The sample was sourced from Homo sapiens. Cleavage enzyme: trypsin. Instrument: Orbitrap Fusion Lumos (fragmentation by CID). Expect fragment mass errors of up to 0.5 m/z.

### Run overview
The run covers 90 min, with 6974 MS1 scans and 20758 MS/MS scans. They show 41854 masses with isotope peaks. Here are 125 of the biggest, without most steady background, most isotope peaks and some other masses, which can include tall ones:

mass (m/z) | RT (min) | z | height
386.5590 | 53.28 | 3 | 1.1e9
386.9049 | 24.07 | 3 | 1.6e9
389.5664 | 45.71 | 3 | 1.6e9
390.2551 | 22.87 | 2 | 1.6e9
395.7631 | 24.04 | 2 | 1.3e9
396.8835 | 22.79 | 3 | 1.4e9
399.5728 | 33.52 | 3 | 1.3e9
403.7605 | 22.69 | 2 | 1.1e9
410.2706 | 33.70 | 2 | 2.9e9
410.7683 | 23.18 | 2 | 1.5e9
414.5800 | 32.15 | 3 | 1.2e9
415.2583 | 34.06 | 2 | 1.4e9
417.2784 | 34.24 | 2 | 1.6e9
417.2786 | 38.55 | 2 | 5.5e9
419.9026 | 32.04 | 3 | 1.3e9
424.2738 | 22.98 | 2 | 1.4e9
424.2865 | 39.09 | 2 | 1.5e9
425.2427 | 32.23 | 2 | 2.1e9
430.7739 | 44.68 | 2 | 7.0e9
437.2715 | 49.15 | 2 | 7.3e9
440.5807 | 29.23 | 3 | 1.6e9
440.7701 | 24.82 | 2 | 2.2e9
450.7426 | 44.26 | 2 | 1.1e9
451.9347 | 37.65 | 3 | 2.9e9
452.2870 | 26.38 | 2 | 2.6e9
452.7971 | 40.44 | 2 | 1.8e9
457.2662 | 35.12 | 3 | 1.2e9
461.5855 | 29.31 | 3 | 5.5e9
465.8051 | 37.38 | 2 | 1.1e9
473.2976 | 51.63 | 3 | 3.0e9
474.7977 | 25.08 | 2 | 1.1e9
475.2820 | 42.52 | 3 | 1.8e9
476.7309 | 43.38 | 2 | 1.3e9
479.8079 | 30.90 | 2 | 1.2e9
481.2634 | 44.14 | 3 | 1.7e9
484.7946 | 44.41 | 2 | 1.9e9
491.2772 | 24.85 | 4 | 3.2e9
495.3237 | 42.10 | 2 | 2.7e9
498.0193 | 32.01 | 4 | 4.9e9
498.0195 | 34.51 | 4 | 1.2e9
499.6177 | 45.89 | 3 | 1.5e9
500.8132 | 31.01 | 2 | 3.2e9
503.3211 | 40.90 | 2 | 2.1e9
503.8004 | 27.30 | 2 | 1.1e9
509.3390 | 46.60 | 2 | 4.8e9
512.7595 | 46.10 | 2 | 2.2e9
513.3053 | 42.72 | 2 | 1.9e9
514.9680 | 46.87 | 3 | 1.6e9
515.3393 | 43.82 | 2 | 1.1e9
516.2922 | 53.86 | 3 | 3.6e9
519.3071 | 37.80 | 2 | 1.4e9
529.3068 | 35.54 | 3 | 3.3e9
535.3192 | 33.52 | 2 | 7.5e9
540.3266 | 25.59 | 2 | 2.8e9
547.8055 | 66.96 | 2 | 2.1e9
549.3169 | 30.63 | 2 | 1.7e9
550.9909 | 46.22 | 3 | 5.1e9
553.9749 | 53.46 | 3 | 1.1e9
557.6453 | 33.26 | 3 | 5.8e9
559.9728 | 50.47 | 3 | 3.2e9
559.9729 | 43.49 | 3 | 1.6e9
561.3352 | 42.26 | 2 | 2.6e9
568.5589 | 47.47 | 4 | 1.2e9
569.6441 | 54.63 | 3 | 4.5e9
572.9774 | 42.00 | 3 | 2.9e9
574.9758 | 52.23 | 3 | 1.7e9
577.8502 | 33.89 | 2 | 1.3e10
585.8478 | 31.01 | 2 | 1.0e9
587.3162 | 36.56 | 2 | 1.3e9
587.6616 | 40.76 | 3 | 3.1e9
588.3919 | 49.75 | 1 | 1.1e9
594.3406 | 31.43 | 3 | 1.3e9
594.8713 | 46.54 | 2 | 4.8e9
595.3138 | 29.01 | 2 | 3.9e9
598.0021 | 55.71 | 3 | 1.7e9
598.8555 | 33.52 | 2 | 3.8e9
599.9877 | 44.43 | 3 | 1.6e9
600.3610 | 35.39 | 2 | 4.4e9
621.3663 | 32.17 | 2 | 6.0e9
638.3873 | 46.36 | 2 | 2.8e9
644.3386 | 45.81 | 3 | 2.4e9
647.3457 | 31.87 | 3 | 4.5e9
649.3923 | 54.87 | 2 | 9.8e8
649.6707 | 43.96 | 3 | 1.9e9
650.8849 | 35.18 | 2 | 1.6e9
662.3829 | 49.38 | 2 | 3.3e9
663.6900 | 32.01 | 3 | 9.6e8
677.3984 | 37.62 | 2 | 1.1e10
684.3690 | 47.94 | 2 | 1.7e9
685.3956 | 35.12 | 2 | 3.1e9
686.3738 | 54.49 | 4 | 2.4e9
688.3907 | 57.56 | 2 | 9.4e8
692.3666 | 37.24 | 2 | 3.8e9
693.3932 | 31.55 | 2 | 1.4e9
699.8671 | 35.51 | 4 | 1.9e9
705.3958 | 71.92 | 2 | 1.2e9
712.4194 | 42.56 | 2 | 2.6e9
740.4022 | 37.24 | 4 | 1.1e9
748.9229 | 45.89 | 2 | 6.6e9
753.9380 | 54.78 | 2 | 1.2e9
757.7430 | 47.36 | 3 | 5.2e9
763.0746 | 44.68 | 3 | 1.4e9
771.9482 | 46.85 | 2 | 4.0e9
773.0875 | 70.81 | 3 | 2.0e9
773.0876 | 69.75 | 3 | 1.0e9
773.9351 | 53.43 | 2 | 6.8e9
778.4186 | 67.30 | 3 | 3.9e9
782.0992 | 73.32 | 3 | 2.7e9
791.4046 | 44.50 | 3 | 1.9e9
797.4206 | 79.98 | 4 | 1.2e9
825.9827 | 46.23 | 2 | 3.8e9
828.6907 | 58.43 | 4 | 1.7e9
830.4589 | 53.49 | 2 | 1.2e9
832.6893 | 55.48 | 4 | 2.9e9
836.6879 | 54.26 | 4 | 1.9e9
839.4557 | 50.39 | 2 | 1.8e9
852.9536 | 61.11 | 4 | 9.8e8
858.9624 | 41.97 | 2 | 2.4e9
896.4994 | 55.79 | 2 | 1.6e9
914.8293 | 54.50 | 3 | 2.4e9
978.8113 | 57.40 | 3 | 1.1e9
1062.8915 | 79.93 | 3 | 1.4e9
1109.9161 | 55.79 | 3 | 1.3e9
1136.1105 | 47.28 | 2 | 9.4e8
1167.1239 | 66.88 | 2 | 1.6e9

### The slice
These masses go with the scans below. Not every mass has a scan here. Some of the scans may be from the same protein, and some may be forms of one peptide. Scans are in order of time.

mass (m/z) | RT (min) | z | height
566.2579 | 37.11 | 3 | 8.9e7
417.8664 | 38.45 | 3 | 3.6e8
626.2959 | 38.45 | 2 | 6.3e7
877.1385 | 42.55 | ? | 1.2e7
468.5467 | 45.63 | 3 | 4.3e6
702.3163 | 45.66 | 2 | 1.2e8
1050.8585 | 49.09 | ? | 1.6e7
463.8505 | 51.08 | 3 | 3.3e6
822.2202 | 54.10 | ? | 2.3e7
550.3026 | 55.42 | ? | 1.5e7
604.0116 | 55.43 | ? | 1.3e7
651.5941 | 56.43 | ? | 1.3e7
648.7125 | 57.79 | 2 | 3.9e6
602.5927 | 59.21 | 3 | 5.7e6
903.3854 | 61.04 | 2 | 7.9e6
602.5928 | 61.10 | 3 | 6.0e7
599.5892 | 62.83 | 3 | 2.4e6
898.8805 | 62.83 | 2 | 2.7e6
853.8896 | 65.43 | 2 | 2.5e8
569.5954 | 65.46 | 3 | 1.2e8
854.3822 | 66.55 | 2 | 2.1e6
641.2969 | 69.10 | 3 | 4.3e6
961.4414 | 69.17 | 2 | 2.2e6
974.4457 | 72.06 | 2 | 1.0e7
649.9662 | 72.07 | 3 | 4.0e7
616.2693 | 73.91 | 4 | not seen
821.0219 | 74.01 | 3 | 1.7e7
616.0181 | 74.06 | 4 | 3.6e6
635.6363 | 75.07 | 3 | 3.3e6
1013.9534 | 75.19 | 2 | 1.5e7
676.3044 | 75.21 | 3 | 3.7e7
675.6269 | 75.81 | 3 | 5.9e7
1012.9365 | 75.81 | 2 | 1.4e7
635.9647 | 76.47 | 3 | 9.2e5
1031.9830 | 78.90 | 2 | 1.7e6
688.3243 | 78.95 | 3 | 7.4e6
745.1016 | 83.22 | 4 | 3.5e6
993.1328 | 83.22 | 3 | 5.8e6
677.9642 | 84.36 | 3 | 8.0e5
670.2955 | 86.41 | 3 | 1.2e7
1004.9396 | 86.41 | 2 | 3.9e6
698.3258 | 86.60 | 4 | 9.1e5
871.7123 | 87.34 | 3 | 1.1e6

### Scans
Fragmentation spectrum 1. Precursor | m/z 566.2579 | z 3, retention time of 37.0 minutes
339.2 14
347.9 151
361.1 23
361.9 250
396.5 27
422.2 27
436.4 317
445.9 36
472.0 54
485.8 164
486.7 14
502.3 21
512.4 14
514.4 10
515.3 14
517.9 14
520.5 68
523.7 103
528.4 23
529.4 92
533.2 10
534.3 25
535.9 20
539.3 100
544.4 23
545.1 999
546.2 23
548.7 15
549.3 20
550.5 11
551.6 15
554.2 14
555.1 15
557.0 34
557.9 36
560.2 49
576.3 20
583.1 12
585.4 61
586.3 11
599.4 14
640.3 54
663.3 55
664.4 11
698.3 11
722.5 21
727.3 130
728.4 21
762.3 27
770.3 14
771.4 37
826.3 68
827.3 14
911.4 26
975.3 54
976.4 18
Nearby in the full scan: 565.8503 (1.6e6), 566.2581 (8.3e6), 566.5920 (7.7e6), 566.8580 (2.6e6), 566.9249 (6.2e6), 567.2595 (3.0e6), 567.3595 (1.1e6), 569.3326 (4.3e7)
Peptide: [TMT6plex]-IGQGHC[Methylthio]VSGM[Oxidation]GM[Oxidation]GR (99%)
Identified fragments: 436.4 -> b6(2+), 361.9 -> b5(2+), 485.8 -> b7(2+), 727.3 -> y7, 529.4 -> b8(2+), 826.3 -> y8, 640.3 -> y6, 975.3 -> y9, 557.9 -> b9(2+), 528.4 -> b3, 722.5 -> b5, 728.4 -> y7 isotope, 976.4 -> y9 isotope, 827.3 -> y8 isotope

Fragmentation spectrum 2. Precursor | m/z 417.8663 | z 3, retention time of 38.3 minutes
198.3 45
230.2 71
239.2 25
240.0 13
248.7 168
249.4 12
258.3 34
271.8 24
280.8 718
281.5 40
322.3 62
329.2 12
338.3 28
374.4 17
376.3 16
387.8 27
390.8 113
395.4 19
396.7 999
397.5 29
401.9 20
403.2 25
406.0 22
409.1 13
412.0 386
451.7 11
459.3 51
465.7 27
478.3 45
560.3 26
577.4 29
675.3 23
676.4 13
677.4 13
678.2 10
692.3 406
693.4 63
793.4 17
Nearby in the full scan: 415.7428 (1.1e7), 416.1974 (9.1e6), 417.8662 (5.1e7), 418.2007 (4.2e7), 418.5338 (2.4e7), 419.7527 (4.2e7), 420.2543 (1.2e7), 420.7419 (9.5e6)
Peptide: [TMT6plex]-VC[Methylthio]VDTHM[Oxidation]R (99%)
Identified fragments: 396.7 -> b5(2+), 280.8 -> y4(2+), 692.3 -> b4, 412.0 -> parent-H2O(3+), 230.2 -> y3(2+), 693.4 -> b4 isotope, 322.3 -> y2, 459.3 -> y3, 478.3 -> b2, 577.4 -> b3, 465.7 -> b6(2+), 387.8 -> y6(2+), 560.3 -> y4, 675.3 -> y5, 793.4 -> b5, 676.4 -> y5 isotope

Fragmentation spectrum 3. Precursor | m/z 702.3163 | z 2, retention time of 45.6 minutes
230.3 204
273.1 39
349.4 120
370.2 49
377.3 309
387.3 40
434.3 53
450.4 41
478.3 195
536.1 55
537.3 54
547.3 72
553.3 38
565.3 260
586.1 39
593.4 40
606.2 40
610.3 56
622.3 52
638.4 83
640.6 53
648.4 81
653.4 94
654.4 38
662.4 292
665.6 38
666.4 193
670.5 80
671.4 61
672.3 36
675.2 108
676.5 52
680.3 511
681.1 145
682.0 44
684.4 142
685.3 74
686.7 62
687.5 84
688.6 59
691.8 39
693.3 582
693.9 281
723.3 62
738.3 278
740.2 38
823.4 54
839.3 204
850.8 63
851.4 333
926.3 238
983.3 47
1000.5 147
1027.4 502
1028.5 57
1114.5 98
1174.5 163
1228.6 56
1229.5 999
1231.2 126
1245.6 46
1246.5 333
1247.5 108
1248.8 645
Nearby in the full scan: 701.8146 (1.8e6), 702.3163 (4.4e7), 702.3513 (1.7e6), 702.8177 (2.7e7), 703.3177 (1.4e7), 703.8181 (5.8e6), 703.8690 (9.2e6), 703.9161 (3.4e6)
Peptide: [TMT6plex]-FTSTGQC[Methylthio]NDR (99%)
Identified fragments: 1229.5 -> b9, 693.3 -> parent-H2O(2+), 1027.4 -> y9, 851.4 -> b6, 377.3 -> b1, 738.3 -> y6, 565.3 -> b3, 926.3 -> y8, 839.3 -> y7, 478.3 -> b2, 666.4 -> b4, 1000.5 -> b7, 349.4 -> a1, 1114.5 -> b8, 638.4 -> a4, 648.4 -> b4-H2O, 547.3 -> b3-H2O, 723.3 -> b5, 1028.5 -> y9 isotope, 536.1 -> y4-NH3, 823.4 -> a6, 450.4 -> a2, 273.1 -> y2-NH3, 553.3 -> y4

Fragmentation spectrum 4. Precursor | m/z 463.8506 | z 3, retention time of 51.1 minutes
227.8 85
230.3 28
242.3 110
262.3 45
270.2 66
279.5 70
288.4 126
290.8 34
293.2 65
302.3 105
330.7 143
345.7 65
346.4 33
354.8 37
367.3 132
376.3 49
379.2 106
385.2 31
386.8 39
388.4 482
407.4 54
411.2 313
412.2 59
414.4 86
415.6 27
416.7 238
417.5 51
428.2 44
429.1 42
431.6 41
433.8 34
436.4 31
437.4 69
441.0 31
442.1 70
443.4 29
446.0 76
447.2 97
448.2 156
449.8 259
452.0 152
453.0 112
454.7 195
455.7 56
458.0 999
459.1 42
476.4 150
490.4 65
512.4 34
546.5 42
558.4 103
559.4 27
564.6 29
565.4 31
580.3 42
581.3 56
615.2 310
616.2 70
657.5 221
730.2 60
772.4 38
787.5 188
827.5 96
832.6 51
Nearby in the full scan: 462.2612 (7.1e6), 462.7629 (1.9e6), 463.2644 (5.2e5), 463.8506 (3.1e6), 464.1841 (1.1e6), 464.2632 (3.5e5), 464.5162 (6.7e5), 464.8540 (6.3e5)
Peptide: [TMT6plex]-HSC[Methylthio]GDGFC[Methylthio]SR (99%)
Identified fragments: 458.0 -> parent-H2O(3+), 388.4 -> b5(2+), 411.2 -> y3, 615.2 -> y5, 416.7 -> b6(2+), 787.5 -> y7, 330.7 -> b4(2+), 367.3 -> b1, 302.3 -> b3(2+), 558.4 -> y4, 227.8 -> b2(2+), 616.2 -> y5 isotope, 412.2 -> y3 isotope, 832.6 -> b6, 262.3 -> y2, 512.4 -> y9(2+), 559.4 -> y4 isotope

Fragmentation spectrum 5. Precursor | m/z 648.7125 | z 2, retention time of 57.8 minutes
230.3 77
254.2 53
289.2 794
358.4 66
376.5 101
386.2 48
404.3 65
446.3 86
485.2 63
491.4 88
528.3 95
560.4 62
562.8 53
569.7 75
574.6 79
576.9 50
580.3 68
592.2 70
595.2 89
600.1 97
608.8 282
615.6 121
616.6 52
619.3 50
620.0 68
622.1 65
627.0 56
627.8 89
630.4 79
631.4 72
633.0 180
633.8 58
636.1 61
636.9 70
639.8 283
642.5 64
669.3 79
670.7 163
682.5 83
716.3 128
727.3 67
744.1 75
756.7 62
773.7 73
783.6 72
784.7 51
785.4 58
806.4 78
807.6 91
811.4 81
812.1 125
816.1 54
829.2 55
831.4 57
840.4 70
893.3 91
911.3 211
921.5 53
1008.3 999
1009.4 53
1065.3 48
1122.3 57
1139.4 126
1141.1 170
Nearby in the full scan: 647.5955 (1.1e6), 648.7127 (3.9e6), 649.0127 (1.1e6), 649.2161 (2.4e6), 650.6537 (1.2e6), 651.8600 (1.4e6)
Peptide: [TMT6plex]-SEC[Methylthio]C[Methylthio]C[Methylthio]DGGR (99%)
Identified fragments: 1008.3 -> b6, 289.2 -> y3 or a1, 639.8 -> parent-H2O(2+), 716.3 -> a4, 893.3 -> b5, 595.2 -> b3, 446.3 -> b2, 404.3 -> y4, 1122.3 -> b8, 1009.4 -> b6 isotope, 1065.3 -> b7, 386.2 -> y4-H2O

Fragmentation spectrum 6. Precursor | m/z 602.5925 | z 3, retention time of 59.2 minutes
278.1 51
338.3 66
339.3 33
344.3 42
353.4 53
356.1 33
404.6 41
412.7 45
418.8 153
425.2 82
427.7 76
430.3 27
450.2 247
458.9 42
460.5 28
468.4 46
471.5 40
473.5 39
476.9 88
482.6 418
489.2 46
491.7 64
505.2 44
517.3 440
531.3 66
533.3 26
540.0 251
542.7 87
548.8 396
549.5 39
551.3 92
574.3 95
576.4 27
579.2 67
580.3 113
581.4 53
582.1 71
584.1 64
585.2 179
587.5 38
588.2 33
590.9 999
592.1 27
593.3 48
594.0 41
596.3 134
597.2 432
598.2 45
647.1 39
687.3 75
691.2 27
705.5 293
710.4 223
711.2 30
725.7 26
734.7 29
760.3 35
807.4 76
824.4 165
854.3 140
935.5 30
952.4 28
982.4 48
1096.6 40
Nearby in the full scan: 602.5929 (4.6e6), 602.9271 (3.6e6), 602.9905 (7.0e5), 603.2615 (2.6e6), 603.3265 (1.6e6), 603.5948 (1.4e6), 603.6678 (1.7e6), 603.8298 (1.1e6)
Peptide: [TMT6plex]-C[Methylthio]APGTC[Methylthio]QNLDGSYR (99%)
Identified fragments: 597.2 -> y5, 482.6 -> b7-H2O(2+), 548.8 -> b8(2+), 705.5 -> b5 or y13-H2O(2+), 540.0 -> b8-H2O(2+), 450.2 -> b2, 710.4 -> y6, 824.4 -> y7, 854.3 -> b6, 596.3 -> b9-H2O(2+), 580.3 -> y5-NH3, 551.3 -> y9(2+), 476.9 -> y8(2+), 542.7 -> y9-NH3(2+) or y9-H2O(2+), 425.2 -> y3, 687.3 -> b5-H2O, 338.3 -> y2, 491.7 -> b7(2+), 581.4 -> y5-NH3 isotope, 982.4 -> b7, 412.7 -> y7(2+), 598.2 -> y5 isotope, 1096.6 -> b8, 711.2 -> y6 isotope, 935.5 -> y8-NH3, 952.4 -> y8

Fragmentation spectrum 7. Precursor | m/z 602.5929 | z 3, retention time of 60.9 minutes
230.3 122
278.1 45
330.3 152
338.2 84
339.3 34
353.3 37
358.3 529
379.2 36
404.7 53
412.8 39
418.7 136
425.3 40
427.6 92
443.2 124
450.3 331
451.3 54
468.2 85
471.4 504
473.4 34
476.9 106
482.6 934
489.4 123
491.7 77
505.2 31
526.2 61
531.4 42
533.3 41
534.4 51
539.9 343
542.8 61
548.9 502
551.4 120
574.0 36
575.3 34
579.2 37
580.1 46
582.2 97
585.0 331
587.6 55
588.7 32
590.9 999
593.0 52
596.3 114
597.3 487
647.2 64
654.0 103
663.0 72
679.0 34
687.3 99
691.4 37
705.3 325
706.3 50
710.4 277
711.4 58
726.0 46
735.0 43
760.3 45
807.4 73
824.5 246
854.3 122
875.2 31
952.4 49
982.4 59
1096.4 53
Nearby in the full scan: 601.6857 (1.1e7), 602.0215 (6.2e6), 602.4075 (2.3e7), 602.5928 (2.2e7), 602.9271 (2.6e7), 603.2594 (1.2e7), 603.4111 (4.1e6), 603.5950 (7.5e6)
Same precursor as scan 6, but 2 min later. Recurring here: scan 6's y3, y5, y6, y7, y7(2+), y8, y8(2+) and y9(2+).
Peptide: [TMT6plex]-C[Methylthio]APGTC[Methylthio]QNLDGSYR (99%)
Identified fragments: 482.6 -> y4 or b7-H2O(2+), 548.9 -> b8(2+), 597.3 -> y5, 539.9 -> b8-H2O(2+), 450.3 -> b2, 705.3 -> b5, 710.4 -> y6, 824.5 -> y7, 854.3 -> b6, 551.4 -> y9(2+), 596.3 -> b9-H2O(2+), 476.9 -> y8(2+), 654.0 -> b10-H2O(2+), 687.3 -> b5-H2O, 468.2 -> y8-NH3(2+) or y8-H2O(2+), 338.2 -> y2, 491.7 -> b7(2+), 663.0 -> b10(2+), 982.4 -> b7, 711.4 -> y6 isotope, 451.3 -> b2 isotope, 1096.4 -> b8, 706.3 -> b5 isotope, 952.4 -> y8, 735.0 -> b12(2+), 425.3 -> y3, 412.8 -> y7(2+), 579.2 -> y5-H2O, 691.4 -> b11(2+), 379.2 -> b1, 679.0 -> y12(2+)

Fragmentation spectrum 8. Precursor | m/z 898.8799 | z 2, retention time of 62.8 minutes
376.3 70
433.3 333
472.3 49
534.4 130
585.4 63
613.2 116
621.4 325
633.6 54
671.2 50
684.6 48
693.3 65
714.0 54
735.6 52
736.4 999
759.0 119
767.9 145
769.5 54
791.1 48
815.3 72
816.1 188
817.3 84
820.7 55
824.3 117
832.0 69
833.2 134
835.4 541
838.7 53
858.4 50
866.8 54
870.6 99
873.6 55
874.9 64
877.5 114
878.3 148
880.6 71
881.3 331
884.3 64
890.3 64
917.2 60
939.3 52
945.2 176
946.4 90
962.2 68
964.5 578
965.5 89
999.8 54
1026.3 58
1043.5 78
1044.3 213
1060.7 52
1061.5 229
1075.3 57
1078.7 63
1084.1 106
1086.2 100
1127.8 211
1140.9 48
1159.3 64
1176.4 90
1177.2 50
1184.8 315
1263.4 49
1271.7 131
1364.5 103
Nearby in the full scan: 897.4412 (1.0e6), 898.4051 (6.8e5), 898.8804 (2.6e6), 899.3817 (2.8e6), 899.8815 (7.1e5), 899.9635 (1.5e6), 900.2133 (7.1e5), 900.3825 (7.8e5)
Peptide: C[Methylthio]IC[Methylthio]NSGYEVDSTGK[TMT6plex] (99%)
Identified fragments: 736.4 -> y5, 964.5 -> y7, 835.4 -> y6, 433.3 -> y2, 621.4 -> y4, 1184.8 -> y9, 1061.5 -> b9, 1044.3 -> b9-NH3, 1127.8 -> y8, 816.1 -> b7-NH3, 767.9 -> y12(2+), 833.2 -> b7, 1271.7 -> y10, 534.4 -> y3, 759.0 -> y12-H2O(2+), 824.3 -> y13(2+), 613.2 -> b5, 1364.5 -> b12, 946.4 -> y7-H2O, 1176.4 -> b10, 965.5 -> y7 isotope, 817.3 -> b7-NH3 isotope, 1043.5 -> b9-H2O, 376.3 -> y1, 962.2 -> b8, 1159.3 -> b10-NH3, 1177.2 -> b10 isotope, 1263.4 -> b11

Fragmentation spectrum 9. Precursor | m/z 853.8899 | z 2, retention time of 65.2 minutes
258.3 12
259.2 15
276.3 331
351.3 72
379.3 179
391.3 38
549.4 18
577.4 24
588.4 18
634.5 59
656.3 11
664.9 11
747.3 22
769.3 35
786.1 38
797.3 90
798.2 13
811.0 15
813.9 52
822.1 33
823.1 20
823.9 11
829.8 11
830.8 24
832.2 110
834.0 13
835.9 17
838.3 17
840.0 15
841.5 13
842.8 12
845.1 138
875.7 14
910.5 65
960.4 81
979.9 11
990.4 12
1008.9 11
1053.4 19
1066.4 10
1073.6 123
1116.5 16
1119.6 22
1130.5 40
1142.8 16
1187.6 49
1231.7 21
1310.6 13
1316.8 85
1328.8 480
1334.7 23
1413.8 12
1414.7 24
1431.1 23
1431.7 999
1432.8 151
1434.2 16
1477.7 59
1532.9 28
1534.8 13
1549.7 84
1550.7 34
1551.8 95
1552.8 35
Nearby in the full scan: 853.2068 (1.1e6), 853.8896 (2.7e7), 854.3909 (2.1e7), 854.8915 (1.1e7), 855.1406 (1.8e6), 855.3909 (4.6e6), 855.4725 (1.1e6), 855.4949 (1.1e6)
Peptide: [TMT6plex]-C[Methylthio]PTGYYLNEDTR (99%)
Identified fragments: 1431.7 -> b10, 1328.8 -> y11, 276.3 -> y2, 379.3 -> b1, 1432.8 -> b10 isotope, 845.1 -> parent-H2O(2+), 1073.6 -> y8 or b7, 797.3 -> b5, 1316.8 -> b9, 960.4 -> b6, 351.3 -> a1, 910.5 -> y7, 1187.6 -> b8, 1130.5 -> y9, 391.3 -> y3, 769.3 -> a5, 1532.9 -> b11, 577.4 -> b3, 1414.7 -> b10-NH3, 747.3 -> y6, 1231.7 -> y10, 798.2 -> b5 isotope

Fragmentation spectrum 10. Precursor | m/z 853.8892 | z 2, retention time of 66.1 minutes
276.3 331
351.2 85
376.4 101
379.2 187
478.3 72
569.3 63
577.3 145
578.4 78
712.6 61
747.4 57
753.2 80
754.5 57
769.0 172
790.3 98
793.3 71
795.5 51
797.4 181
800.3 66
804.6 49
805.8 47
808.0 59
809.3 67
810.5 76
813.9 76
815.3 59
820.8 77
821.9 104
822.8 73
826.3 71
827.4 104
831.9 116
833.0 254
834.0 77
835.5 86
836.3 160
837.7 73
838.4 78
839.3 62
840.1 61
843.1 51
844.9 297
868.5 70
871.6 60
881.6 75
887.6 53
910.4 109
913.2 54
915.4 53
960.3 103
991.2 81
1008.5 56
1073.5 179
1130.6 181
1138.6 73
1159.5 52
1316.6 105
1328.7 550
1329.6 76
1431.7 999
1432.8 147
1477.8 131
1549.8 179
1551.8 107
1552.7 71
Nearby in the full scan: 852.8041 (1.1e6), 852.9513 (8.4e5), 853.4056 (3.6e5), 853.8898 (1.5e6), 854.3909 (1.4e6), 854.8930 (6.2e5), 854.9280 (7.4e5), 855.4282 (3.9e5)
The same precursor as scan 9. Shared peaks include scan 9's b5, b9, b10, y2, y6, y7, y9 and y11.
Peptide: [TMT6plex]-C[Methylthio]PTGYYLNEDTR (99%)
Identified fragments: 1431.7 -> b10, 1328.7 -> y11, 276.3 -> y2, 844.9 -> parent-H2O(2+), 379.2 -> b1, 797.4 -> b5, 1130.6 -> y9, 1073.5 -> y8 or b7, 1432.8 -> b10 isotope, 577.3 -> b3, 910.4 -> y7, 1316.6 -> b9, 351.2 -> a1, 1329.6 -> y11 isotope, 747.4 -> y6, 1159.5 -> a8

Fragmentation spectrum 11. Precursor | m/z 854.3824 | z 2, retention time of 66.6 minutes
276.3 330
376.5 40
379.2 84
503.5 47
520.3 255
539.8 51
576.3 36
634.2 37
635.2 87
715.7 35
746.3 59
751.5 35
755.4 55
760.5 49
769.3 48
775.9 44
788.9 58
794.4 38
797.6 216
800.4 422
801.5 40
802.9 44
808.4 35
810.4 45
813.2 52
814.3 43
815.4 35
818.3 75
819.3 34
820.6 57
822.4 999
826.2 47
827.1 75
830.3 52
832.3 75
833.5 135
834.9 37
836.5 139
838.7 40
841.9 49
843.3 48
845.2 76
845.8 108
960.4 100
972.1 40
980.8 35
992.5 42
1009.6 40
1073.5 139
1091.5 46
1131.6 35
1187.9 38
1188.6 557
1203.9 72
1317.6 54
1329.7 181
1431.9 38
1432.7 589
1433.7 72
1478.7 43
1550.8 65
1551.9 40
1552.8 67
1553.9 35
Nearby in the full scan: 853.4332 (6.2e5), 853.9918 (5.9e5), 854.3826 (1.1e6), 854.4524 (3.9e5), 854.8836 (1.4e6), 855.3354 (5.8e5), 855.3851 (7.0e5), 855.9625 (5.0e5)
Compared with scan 9, the neutral mass is about 0.98 Da heavier. Shared peaks include that scan's b1, b5, b6 and y2.
Peptide: [TMT6plex]-C[Methylthio]PTGYYLN[Deamidated]EDTR (99%)
Identified fragments: 1432.7 -> b10, 1188.6 -> b8, 276.3 -> y2, 520.3 -> y4, 797.6 -> b5, 1329.7 -> y11, 1073.5 -> b7, 960.4 -> b6, 635.2 -> y5, 379.2 -> b1, 1433.7 -> b10 isotope, 1317.6 -> b9, 769.3 -> a5, 634.2 -> b4, 1131.6 -> y9

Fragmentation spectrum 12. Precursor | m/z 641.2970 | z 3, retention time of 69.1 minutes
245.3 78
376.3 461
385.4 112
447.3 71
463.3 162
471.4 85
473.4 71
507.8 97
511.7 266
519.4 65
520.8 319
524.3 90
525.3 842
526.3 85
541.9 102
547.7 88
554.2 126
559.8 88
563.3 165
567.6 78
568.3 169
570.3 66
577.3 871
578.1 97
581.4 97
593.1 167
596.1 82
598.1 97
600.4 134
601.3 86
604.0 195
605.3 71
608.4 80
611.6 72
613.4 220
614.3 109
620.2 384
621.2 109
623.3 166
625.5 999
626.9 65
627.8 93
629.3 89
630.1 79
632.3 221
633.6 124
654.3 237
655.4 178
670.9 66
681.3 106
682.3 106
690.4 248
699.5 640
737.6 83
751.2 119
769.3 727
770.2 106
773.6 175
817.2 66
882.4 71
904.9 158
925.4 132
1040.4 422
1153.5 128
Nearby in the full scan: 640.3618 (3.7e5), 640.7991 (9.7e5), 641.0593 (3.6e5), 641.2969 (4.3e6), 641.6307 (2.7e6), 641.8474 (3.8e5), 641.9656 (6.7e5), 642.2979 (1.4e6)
Peptide: [TMT6plex]-GFM[Oxidation]TN[Deamidated]GADIDEC[Methylthio]K[TMT6plex] (95%)
Identified fragments: 577.3 -> b9(2+), 525.3 -> y2, 769.3 -> y4, 699.5 -> b11(2+), 376.3 -> y1, 1040.4 -> b8, 520.8 -> b8(2+), 690.4 -> b11-H2O(2+), 654.3 -> y3, 568.3 -> b9-H2O(2+), 563.3 -> y8(2+) or b3-H2O, 463.3 -> b7(2+), 925.4 -> b7, 1153.5 -> b9, 385.4 -> y4(2+), 682.3 -> b4, 770.2 -> y4 isotope, 581.4 -> b3, 526.3 -> y2 isotope, 882.4 -> y5

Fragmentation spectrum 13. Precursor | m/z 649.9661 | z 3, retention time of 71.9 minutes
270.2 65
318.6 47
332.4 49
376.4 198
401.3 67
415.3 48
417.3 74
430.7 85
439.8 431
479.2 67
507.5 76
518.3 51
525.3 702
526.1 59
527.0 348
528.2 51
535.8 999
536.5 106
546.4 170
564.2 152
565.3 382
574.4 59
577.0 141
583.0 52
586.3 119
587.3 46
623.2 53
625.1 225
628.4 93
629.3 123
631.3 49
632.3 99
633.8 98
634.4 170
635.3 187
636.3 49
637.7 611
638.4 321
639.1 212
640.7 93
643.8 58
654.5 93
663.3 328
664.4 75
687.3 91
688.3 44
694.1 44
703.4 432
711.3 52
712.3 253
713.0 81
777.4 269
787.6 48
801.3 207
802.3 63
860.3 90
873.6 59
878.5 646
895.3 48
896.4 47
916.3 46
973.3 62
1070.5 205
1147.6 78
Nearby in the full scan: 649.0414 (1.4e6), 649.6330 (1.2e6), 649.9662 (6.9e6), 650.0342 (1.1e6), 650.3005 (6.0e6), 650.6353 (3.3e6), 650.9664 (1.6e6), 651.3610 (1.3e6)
Peptide: [TMT6plex]-GQC[Methylthio]VNTPGDFEC[Methylthio]K[TMT6plex] (99%)
Identified fragments: 535.8 -> y7(2+), 525.3 -> y2, 878.5 -> b6, 703.4 -> b11-H2O(2+), 439.8 -> b6(2+), 565.3 -> b9-H2O(2+), 663.3 -> b4, 777.4 -> b5, 712.3 -> b11(2+), 639.1 -> b10-H2O(2+), 801.3 -> y4, 1070.5 -> y7, 376.4 -> y1, 635.3 -> a4, 634.4 -> y9-H2O(2+), 564.2 -> b3, 586.3 -> y8(2+), 654.5 -> y3, 430.7 -> b6-H2O(2+), 1147.6 -> b9, 664.4 -> b4 isotope, 401.3 -> y4(2+), 802.3 -> y4 isotope, 973.3 -> y6, 574.4 -> b9(2+), 415.3 -> b2, 916.3 -> y5

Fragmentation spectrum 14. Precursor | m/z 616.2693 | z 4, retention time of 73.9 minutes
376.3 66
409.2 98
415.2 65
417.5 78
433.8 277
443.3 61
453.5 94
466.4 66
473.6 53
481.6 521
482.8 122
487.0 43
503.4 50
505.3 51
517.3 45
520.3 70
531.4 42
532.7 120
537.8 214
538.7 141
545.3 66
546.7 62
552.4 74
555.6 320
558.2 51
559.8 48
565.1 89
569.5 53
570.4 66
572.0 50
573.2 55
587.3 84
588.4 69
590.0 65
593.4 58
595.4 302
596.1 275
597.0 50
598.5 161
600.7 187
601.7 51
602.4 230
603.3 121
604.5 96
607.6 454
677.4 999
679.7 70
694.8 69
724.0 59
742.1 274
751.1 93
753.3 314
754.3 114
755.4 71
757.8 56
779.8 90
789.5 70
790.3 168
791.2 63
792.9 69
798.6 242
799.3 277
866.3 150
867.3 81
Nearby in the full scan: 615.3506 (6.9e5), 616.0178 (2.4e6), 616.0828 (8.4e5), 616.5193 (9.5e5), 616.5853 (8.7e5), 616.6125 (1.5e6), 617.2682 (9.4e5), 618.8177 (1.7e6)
Peptide: [TMT6plex]-TGC[Methylthio]TDINEC[Methylthio]EIGAHNC[Methylthio]GK[TMT6plex] selected as M+1 (55%)
Identified fragments: 481.6 -> y7(2+), 753.3 -> b5, 798.6 -> y12(2+), 602.4 -> y9(2+), 537.8 -> y8(2+), 866.3 -> b6, 532.7 -> y12(3+), 754.3 -> b5 isotope, 751.1 -> b11(2+), 779.8 -> b12(2+), 867.3 -> b6 isotope, 376.3 -> y1

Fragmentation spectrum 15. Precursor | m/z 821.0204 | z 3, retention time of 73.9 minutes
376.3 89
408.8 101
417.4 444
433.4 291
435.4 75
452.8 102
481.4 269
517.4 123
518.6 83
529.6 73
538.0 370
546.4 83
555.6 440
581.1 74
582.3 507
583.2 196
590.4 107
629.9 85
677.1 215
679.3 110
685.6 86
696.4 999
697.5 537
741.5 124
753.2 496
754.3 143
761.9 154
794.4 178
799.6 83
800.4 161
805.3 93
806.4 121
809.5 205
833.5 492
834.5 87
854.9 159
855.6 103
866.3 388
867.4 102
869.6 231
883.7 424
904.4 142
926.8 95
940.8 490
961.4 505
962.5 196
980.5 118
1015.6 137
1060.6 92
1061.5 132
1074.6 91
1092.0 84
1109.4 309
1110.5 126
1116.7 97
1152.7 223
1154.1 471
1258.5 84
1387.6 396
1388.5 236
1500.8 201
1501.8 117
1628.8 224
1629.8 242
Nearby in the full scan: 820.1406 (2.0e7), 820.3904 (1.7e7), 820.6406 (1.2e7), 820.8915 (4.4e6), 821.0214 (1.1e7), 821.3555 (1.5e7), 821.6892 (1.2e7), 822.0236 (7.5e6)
Peptide: [TMT6plex]-TGC[Methylthio]TDINEC[Methylthio]EIGAHNC[Methylthio]GK[TMT6plex] (99%)
Identified fragments: 696.4 -> y4, 697.5 -> y4 isotope, 582.3 -> y3, 961.4 -> y7, 753.2 -> b5, 833.5 -> y5, 940.8 -> b15(2+), 417.4 -> y5(2+), 883.7 -> b14(2+), 1387.6 -> b10, 866.3 -> b6, 538.0 -> y8(2+), 1109.4 -> b8, 433.4 -> y2, 481.4 -> y7(2+), 1629.8 -> b13 isotope, 1388.5 -> b10 isotope, 1628.8 -> b13, 677.1 -> y10(2+), 583.2 -> y3 isotope, 854.9 -> y13(2+), 754.3 -> b5 isotope, 904.4 -> y6, 1110.5 -> b8 isotope, 741.5 -> y11(2+), 980.5 -> b7, 679.3 -> y4-NH3, 452.8 -> y6(2+), 867.4 -> b6 isotope, 1074.6 -> y8, 376.3 -> y1, 834.5 -> y5 isotope, 629.9 -> b9(2+), 1258.5 -> b9

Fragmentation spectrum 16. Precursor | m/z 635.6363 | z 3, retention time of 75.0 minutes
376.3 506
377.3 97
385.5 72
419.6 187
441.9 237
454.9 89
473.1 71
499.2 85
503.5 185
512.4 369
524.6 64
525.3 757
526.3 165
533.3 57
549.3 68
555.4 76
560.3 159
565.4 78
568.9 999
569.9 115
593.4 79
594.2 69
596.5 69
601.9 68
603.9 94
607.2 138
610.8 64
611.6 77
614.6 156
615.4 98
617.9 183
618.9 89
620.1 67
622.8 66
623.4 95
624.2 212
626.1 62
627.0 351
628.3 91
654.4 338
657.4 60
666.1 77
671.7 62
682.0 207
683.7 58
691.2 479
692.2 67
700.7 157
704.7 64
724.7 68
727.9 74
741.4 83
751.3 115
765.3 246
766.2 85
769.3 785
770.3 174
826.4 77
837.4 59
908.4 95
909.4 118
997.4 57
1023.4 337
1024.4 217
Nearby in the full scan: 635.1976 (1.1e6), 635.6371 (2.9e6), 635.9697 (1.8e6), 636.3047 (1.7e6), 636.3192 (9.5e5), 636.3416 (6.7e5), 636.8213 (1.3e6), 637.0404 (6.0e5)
Against scan 12, the neutral mass is about 16.98 Da lighter. Shared peaks include scan 12's y1, y2, y3 and y4. Shifted by that mass, divided by the ion's charge: that scan's b7 to 908.4, b7(2+) to 454.9, b8 to 1023.4, b8(2+) to 512.4, b9(2+) to 568.9.
Peptide: [TMT6plex]-GFMTNGADIDEC[Methylthio]K[TMT6plex] (99%)
Identified fragments: 568.9 -> b9(2+), 769.3 -> y4, 525.3 -> y2, 376.3 -> y1, 691.2 -> b11(2+), 512.4 -> b8(2+), 654.4 -> y3, 1023.4 -> b8, 765.3 -> b12(2+), 441.9 -> y5(2+), 1024.4 -> b8 isotope, 682.0 -> b11-H2O(2+), 419.6 -> b6(2+), 503.5 -> b8-H2O(2+), 770.3 -> y4 isotope, 526.3 -> y2 isotope, 751.3 -> y4-H2O, 377.3 -> y1 isotope, 908.4 -> b7, 454.9 -> b7(2+), 499.2 -> y6(2+), 565.4 -> b3, 837.4 -> b6, 997.4 -> y6

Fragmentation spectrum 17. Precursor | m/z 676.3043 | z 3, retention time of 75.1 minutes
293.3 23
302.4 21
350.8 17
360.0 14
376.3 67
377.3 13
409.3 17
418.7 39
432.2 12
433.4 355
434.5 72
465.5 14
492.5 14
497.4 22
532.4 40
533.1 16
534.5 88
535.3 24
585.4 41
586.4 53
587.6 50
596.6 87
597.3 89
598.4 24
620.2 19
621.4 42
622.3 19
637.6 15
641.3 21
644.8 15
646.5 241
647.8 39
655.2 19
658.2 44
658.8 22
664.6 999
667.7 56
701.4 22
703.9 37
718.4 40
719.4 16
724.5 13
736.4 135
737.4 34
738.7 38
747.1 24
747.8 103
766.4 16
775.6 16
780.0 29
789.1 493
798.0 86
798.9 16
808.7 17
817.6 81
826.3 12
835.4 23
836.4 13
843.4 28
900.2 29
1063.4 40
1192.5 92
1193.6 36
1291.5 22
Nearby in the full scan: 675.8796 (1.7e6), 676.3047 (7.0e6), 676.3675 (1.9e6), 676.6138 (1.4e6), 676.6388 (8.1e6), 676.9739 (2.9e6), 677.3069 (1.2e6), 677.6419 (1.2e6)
Against scan 8, this peptide measures about 230.15 Da heavier. Shared peaks include scan 8's y1, y2, y3, y4, y5 and y6. Moved by the same mass: that scan's b5 to 843.4, b7 to 1063.4, b8 to 1192.5, b9 to 1291.5.
Peptide: [TMT6plex]-C[Methylthio]IC[Methylthio]N[Deamidated]SGYEVDSTGK[TMT6plex] (95%)
Identified fragments: 789.1 -> b12-H2O(2+), 433.4 -> y2, 646.5 -> b9(2+), 736.4 -> y5, 1192.5 -> b8, 534.5 -> y3, 596.6 -> b8(2+), 798.0 -> b12(2+), 817.6 -> b13-H2O(2+) or y6-H2O, 434.5 -> y2 isotope, 376.3 -> y1, 621.4 -> y4, 1063.4 -> b7, 532.4 -> b7(2+), 718.4 -> y5-H2O, 703.9 -> b10(2+), 1193.6 -> b8 isotope, 737.4 -> y5 isotope, 843.4 -> b5, 535.3 -> y3 isotope, 835.4 -> y6, 1291.5 -> b9, 641.3 -> b3, 622.3 -> y4 isotope, 719.4 -> y5-H2O isotope, 377.3 -> y1 isotope, 836.4 -> y6 isotope

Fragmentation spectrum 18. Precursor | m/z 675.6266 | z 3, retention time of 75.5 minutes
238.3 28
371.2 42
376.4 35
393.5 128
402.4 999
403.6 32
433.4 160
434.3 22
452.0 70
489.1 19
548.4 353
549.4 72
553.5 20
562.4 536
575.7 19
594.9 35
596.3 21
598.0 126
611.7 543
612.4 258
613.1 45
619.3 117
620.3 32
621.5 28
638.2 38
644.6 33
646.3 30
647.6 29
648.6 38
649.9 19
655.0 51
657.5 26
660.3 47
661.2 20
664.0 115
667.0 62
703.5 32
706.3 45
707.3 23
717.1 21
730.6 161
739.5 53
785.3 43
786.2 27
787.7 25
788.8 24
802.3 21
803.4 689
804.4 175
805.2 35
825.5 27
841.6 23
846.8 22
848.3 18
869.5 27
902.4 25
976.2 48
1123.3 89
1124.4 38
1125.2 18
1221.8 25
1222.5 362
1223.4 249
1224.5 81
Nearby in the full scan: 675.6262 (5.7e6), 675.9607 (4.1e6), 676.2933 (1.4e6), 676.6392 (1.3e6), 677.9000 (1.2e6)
Peptide: [TMT6plex]-C[Methylthio]EC[Methylthio]DM[Oxidation]GFVPSADGK[TMT6plex] (99%)
Identified fragments: 402.4 -> y6(2+), 803.4 -> y6, 611.7 -> b8(2+), 562.4 -> b7(2+), 1222.5 -> b8, 548.4 -> y3, 1223.4 -> b8 isotope, 804.4 -> y6 isotope, 730.6 -> b11-H2O(2+), 433.4 -> y2, 619.3 -> y4, 1123.3 -> b7, 549.4 -> y3 isotope, 452.0 -> y7(2+), 739.5 -> b11(2+), 976.2 -> b6, 660.3 -> b9(2+), 706.3 -> y5, 1124.4 -> b7 isotope, 376.4 -> y1, 620.3 -> y4 isotope, 825.5 -> b13(2+), 902.4 -> y7, 707.3 -> y5 isotope, 434.3 -> y2 isotope

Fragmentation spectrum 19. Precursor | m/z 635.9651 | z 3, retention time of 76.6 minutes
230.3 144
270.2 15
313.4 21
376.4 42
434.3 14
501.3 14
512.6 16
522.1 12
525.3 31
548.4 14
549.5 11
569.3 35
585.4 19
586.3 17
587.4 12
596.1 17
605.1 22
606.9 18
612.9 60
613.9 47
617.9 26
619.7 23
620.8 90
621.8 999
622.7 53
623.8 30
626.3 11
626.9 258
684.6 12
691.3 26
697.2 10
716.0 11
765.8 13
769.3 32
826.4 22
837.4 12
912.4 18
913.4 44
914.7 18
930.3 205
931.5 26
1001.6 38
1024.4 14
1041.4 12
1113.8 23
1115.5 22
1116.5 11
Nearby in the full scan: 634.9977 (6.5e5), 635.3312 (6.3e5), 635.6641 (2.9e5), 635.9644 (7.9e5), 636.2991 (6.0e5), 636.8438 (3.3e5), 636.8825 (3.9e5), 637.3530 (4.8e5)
Compared with scan 16, this peptide measures about 0.99 Da heavier. The peaks in common include scan 16's b9(2+), b11(2+), y1, y2 and y4.
Peptide: [TMT6plex]-GFMTN[Deamidated]GADIDEC[Methylthio]K[TMT6plex] (65%)
Identified fragments: 626.9 -> b10(2+), 620.8 -> y9(2+), 376.4 -> y1, 569.3 -> b9(2+), 769.3 -> y4, 525.3 -> y2, 617.9 -> b10-H2O(2+), 691.3 -> b11(2+)

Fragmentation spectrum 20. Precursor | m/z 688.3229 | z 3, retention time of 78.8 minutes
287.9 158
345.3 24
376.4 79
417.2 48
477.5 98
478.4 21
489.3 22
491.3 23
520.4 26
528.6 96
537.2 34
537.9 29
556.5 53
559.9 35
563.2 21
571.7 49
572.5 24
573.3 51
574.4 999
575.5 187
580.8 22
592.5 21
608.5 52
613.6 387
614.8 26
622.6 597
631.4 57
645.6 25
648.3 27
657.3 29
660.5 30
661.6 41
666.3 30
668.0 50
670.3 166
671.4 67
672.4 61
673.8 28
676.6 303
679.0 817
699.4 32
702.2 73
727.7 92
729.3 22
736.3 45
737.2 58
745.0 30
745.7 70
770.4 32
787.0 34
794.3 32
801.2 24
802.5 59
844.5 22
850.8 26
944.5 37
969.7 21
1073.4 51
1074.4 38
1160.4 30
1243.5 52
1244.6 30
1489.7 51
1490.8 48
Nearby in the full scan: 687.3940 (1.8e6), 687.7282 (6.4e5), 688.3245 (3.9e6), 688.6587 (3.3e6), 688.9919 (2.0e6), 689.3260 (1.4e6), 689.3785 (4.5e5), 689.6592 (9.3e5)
Peptide: [TMT6plex]-IC[Methylthio]EC[Methylthio]SSESTLDPTK[TMT6plex] (99%)
Identified fragments: 574.4 -> y3, 679.0 -> b10-H2O(2+), 622.6 -> b9-H2O(2+), 575.5 -> y3 isotope, 287.9 -> y3(2+), 477.5 -> y2, 528.6 -> b7-H2O(2+), 376.4 -> y1, 802.5 -> y5, 631.4 -> b9(2+), 556.5 -> y3-H2O, 1243.5 -> b9-H2O, 1489.7 -> b11, 1073.4 -> b7, 1490.8 -> b11 isotope, 1074.4 -> b7 isotope, 944.5 -> b6, 770.4 -> b4, 1244.6 -> b9-H2O isotope, 1160.4 -> b8, 345.3 -> y4(2+), 844.5 -> b13(2+), 580.8 -> b8(2+), 478.4 -> y2 isotope

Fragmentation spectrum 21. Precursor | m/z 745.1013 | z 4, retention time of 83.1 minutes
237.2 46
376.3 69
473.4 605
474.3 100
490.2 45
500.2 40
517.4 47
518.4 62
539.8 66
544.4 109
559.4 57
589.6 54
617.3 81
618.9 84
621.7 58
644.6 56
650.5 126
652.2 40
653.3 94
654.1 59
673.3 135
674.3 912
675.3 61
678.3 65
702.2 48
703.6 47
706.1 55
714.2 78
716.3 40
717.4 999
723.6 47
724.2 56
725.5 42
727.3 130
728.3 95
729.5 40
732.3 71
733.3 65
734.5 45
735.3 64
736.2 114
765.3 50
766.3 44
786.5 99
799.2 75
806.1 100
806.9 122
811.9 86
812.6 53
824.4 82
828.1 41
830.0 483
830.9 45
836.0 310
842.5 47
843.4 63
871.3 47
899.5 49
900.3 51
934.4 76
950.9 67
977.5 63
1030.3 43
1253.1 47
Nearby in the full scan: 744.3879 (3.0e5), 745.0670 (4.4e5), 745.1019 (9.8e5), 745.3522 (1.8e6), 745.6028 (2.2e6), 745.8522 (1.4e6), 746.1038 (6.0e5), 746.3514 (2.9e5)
Peptide: [TMT6plex]-TGYTPDITGTSC[Methylthio]VDLNEC[Methylthio]NQAPK[TMT6plex] (90%)
Identified fragments: 473.4 -> y2, 544.4 -> y3, 474.3 -> y2 isotope, 786.5 -> y5, 653.3 -> b11-H2O(2+), 618.9 -> b10(2+), 376.3 -> y1, 977.5 -> b7, 1253.1 -> b21(2+), 828.1 -> y12(2+)

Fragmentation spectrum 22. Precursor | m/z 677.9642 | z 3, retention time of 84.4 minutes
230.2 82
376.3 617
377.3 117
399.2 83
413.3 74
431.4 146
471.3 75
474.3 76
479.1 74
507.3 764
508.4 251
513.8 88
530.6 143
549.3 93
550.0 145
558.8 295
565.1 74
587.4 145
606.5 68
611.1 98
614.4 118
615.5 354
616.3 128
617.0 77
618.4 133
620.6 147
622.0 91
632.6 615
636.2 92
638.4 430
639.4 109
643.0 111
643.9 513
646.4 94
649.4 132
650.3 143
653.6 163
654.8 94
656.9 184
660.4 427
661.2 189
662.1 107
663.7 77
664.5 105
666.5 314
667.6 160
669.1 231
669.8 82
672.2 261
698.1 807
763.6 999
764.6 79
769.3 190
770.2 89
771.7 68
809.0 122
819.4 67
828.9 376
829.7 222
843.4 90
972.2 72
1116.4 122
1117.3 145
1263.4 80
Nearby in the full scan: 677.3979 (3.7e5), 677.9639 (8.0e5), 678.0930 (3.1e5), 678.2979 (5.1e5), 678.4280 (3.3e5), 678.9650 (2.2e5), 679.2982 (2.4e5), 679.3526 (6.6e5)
Peptide: [TMT6plex]-C[Methylthio]DEGYESGFMMMK[TMT6plex] (99%)
Identified fragments: 763.6 -> b11(2+), 698.1 -> b10(2+), 507.3 -> y2, 376.3 -> y1, 632.6 -> b9(2+), 638.4 -> y3, 828.9 -> b12(2+), 558.8 -> b8(2+), 672.2 -> parent-H2O(3+), 508.4 -> y2 isotope, 769.3 -> y4, 530.6 -> b7(2+) or y7(2+), 1116.4 -> b8, 377.3 -> y1 isotope, 639.4 -> y3 isotope, 843.4 -> b5, 1263.4 -> b9, 972.2 -> b6

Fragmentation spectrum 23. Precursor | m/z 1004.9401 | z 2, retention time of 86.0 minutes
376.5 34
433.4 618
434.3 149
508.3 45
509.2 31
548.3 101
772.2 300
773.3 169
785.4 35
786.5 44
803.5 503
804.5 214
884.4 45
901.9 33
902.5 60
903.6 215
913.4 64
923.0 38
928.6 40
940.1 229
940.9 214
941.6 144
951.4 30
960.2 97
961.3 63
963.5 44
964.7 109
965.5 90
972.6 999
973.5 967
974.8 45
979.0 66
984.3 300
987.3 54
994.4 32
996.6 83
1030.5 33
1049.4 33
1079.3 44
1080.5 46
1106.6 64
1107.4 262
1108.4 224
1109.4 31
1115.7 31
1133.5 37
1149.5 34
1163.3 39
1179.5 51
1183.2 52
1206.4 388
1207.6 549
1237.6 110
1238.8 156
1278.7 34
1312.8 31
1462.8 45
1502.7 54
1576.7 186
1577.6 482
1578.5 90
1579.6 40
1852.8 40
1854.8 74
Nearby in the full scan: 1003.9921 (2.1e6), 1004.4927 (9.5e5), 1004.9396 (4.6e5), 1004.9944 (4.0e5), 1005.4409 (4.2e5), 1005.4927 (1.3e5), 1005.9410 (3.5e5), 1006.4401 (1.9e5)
Relative to scan 18, this peptide measures about 15.99 Da lighter. Recurring here: scan 18's y1, y2, y3, y6 and y7. Moved by the same mass: scan 18's b6 to 960.2, b7 to 1107.4, b8 to 1206.4.
Peptide: [TMT6plex]-C[Methylthio]EC[Methylthio]DMGFVPSADGK[TMT6plex] (99%)
Identified fragments: 433.4 -> y2, 803.5 -> y6, 1206.4 -> b8, 772.2 -> b4, 1107.4 -> b7, 1108.4 -> b7 isotope, 804.5 -> y6 isotope, 1576.7 -> b12, 773.3 -> b4 isotope, 434.3 -> y2 isotope, 1237.6 -> y10, 548.3 -> y3, 960.2 -> b6, 1106.6 -> y9, 961.3 -> b6 isotope, 902.5 -> y7, 508.3 -> b2, 884.4 -> y7-H2O, 1079.3 -> a7, 786.5 -> y6-NH3, 785.4 -> y6-H2O, 376.5 -> y1

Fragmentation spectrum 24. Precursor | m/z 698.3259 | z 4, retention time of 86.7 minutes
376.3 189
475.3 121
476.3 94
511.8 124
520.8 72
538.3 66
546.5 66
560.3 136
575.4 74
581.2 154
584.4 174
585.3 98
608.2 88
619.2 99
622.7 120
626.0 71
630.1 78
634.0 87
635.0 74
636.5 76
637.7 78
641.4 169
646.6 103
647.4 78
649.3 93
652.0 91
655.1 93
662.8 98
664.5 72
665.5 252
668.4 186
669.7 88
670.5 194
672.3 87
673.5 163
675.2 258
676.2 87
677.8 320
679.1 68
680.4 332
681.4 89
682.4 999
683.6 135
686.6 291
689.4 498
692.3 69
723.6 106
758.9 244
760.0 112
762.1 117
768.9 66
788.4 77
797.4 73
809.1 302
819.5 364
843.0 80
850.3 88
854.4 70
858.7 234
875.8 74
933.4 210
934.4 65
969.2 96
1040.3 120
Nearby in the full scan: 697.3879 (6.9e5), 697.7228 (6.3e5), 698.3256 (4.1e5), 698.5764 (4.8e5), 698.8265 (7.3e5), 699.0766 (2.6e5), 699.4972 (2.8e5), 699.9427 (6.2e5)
Compared with scan 12, this peptide measures about 868.41 Da heavier. The peaks in common include that scan's b3, b4 and b8. Shifted by that mass, divided by the ion's charge: that scan's y4(2+) to 819.5 (y11(2+) here).
Peptide: [TMT6plex]-GFM[Oxidation]TN[Deamidated]GADIDEC[Methylthio]K[TMT6plex]VIHDVC[Methylthio]R (95%)
Identified fragments: 682.4 -> b4, 819.5 -> y11(2+), 675.2 -> y5, 933.4 -> y13(2+), 581.2 -> b3, 683.6 -> b4 isotope, 1040.3 -> b8, 622.7 -> y13(3+) or y8(2+), 762.1 -> y10(2+), 646.6 -> y14(3+), 969.2 -> y14(2+), 676.2 -> y5 isotope, 788.4 -> y6, 875.8 -> y12(2+), 797.4 -> b5, 854.4 -> b6, 538.3 -> y4

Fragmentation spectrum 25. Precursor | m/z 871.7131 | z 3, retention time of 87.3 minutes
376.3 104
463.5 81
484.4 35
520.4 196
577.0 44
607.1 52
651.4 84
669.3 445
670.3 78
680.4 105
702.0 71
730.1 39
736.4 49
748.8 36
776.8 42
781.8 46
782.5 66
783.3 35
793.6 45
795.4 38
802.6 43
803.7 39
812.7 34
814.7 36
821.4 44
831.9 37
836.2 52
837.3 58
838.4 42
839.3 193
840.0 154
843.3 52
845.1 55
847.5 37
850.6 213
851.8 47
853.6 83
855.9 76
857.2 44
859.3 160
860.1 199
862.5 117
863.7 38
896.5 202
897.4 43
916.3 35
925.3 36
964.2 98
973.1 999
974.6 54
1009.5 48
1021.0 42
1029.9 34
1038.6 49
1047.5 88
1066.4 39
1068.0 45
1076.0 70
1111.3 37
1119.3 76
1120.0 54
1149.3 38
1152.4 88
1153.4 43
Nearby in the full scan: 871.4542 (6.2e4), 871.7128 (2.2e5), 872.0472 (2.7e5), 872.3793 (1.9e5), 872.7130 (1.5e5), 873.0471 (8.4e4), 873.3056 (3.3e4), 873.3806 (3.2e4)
Peptide: [TMT6plex]-TSC[Methylthio]IDNNEC[Methylthio]TSDINLC[Methylthio]GSK[TMT6plex] (99%)
Identified fragments: 973.1 -> b15(2+), 669.3 -> y4, 850.6 -> b13-H2O(2+), 896.5 -> y6, 520.4 -> y3, 859.3 -> b13(2+), 680.4 -> b4, 376.3 -> y1, 964.2 -> b15-H2O(2+), 1152.4 -> b8, 1047.5 -> b16(2+), 651.4 -> b9(2+) or y4-H2O, 463.5 -> y2, 670.3 -> y4 isotope, 1076.0 -> b17(2+), 782.5 -> y5, 897.4 -> y6 isotope, 1153.4 -> b8 isotope, 795.4 -> b5, 783.3 -> y5 isotope

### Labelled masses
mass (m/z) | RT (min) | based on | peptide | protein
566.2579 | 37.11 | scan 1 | [TMT6plex]-IGQGHC[Methylthio]VSGM[Oxidation]GM[Oxidation]GR | FBN1
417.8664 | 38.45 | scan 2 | [TMT6plex]-VC[Methylthio]VDTHM[Oxidation]R | FBN1 (or a close relative)
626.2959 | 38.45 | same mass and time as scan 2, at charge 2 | [TMT6plex]-VC[Methylthio]VDTHM[Oxidation]R | FBN1 (or a close relative)
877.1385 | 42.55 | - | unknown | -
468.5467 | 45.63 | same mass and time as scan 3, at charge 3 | [TMT6plex]-FTSTGQC[Methylthio]NDR | FBN1
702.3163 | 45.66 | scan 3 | [TMT6plex]-FTSTGQC[Methylthio]NDR | FBN1
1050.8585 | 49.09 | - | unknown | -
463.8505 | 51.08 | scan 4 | [TMT6plex]-HSC[Methylthio]GDGFC[Methylthio]SR | FBN1
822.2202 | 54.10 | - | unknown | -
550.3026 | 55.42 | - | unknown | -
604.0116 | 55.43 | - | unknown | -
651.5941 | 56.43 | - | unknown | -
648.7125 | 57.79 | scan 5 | [TMT6plex]-SEC[Methylthio]C[Methylthio]C[Methylthio]DGGR | FBN1 (or a close relative)
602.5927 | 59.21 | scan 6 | [TMT6plex]-C[Methylthio]APGTC[Methylthio]QNLDGSYR | FBN1
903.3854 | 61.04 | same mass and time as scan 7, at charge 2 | [TMT6plex]-C[Methylthio]APGTC[Methylthio]QNLDGSYR | FBN1
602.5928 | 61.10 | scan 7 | [TMT6plex]-C[Methylthio]APGTC[Methylthio]QNLDGSYR | FBN1
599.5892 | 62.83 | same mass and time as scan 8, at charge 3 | C[Methylthio]IC[Methylthio]NSGYEVDSTGK[TMT6plex] | FBN1
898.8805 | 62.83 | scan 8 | C[Methylthio]IC[Methylthio]NSGYEVDSTGK[TMT6plex] | FBN1
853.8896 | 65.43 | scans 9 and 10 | [TMT6plex]-C[Methylthio]PTGYYLNEDTR | FBN1
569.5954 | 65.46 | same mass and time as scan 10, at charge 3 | [TMT6plex]-C[Methylthio]PTGYYLNEDTR | FBN1
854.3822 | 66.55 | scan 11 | [TMT6plex]-C[Methylthio]PTGYYLN[Deamidated]EDTR | FBN1
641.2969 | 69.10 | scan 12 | [TMT6plex]-GFM[Oxidation]TN[Deamidated]GADIDEC[Methylthio]K[TMT6plex] | FBN1
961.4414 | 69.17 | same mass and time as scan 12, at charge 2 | [TMT6plex]-GFM[Oxidation]TN[Deamidated]GADIDEC[Methylthio]K[TMT6plex] | FBN1
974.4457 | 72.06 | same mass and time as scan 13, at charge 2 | [TMT6plex]-GQC[Methylthio]VNTPGDFEC[Methylthio]K[TMT6plex] | FBN1
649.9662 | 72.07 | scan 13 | [TMT6plex]-GQC[Methylthio]VNTPGDFEC[Methylthio]K[TMT6plex] | FBN1
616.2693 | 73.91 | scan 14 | [TMT6plex]-TGC[Methylthio]TDINEC[Methylthio]EIGAHNC[Methylthio]GK[TMT6plex] selected as M+1 (uncertain) | FBN1, if the peptide is right
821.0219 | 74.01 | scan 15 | [TMT6plex]-TGC[Methylthio]TDINEC[Methylthio]EIGAHNC[Methylthio]GK[TMT6plex] | FBN1
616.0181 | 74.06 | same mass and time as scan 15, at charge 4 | [TMT6plex]-TGC[Methylthio]TDINEC[Methylthio]EIGAHNC[Methylthio]GK[TMT6plex] | FBN1
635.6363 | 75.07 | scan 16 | [TMT6plex]-GFMTNGADIDEC[Methylthio]K[TMT6plex] | FBN1
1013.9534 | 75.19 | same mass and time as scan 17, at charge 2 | [TMT6plex]-C[Methylthio]IC[Methylthio]N[Deamidated]SGYEVDSTGK[TMT6plex] | FBN1
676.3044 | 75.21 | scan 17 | [TMT6plex]-C[Methylthio]IC[Methylthio]N[Deamidated]SGYEVDSTGK[TMT6plex] | FBN1
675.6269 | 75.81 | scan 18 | [TMT6plex]-C[Methylthio]EC[Methylthio]DM[Oxidation]GFVPSADGK[TMT6plex] | FBN1
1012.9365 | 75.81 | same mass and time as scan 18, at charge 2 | [TMT6plex]-C[Methylthio]EC[Methylthio]DM[Oxidation]GFVPSADGK[TMT6plex] | FBN1
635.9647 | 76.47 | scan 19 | [TMT6plex]-GFMTN[Deamidated]GADIDEC[Methylthio]K[TMT6plex] (uncertain) | FBN1, if the peptide is right
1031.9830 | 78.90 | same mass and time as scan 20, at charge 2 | [TMT6plex]-IC[Methylthio]EC[Methylthio]SSESTLDPTK[TMT6plex] | FBN1
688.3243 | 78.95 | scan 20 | [TMT6plex]-IC[Methylthio]EC[Methylthio]SSESTLDPTK[TMT6plex] | FBN1
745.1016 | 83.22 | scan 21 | [TMT6plex]-TGYTPDITGTSC[Methylthio]VDLNEC[Methylthio]NQAPK[TMT6plex] | FBN1
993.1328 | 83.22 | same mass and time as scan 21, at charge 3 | [TMT6plex]-TGYTPDITGTSC[Methylthio]VDLNEC[Methylthio]NQAPK[TMT6plex] | FBN1
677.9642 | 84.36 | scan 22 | [TMT6plex]-C[Methylthio]DEGYESGFMMMK[TMT6plex] | FBN1
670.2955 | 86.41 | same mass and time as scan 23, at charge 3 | [TMT6plex]-C[Methylthio]EC[Methylthio]DMGFVPSADGK[TMT6plex] | FBN1
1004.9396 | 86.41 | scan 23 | [TMT6plex]-C[Methylthio]EC[Methylthio]DMGFVPSADGK[TMT6plex] | FBN1
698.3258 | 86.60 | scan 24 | [TMT6plex]-GFM[Oxidation]TN[Deamidated]GADIDEC[Methylthio]K[TMT6plex]VIHDVC[Methylthio]R | FBN1
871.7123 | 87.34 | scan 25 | [TMT6plex]-TSC[Methylthio]IDNNEC[Methylthio]TSDINLC[Methylthio]GSK[TMT6plex] | FBN1

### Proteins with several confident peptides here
- Scans 1, 2, 3, 4, 5, 6, 7, 8, 9, 10, 11, 12, 13, 15, 16, 17, 18, 20, 21, 22, 23, 24 and 25: 17 peptides of Fibrillin-1 (FBN1, P35555). These scans cover residues 87-96, 651-658, 748-761, 829-842, 1084-1109, 1318-1335, 1429-1442, 1633-1644, 1841-1850, 1984-1997, 2361-2369, 2395-2414, 2431-2453, 2520-2538 and 2681-2694 of its 2871 residues. 2 of the peptides could also come from a close relative. Scans 14 and 19 may belong here too.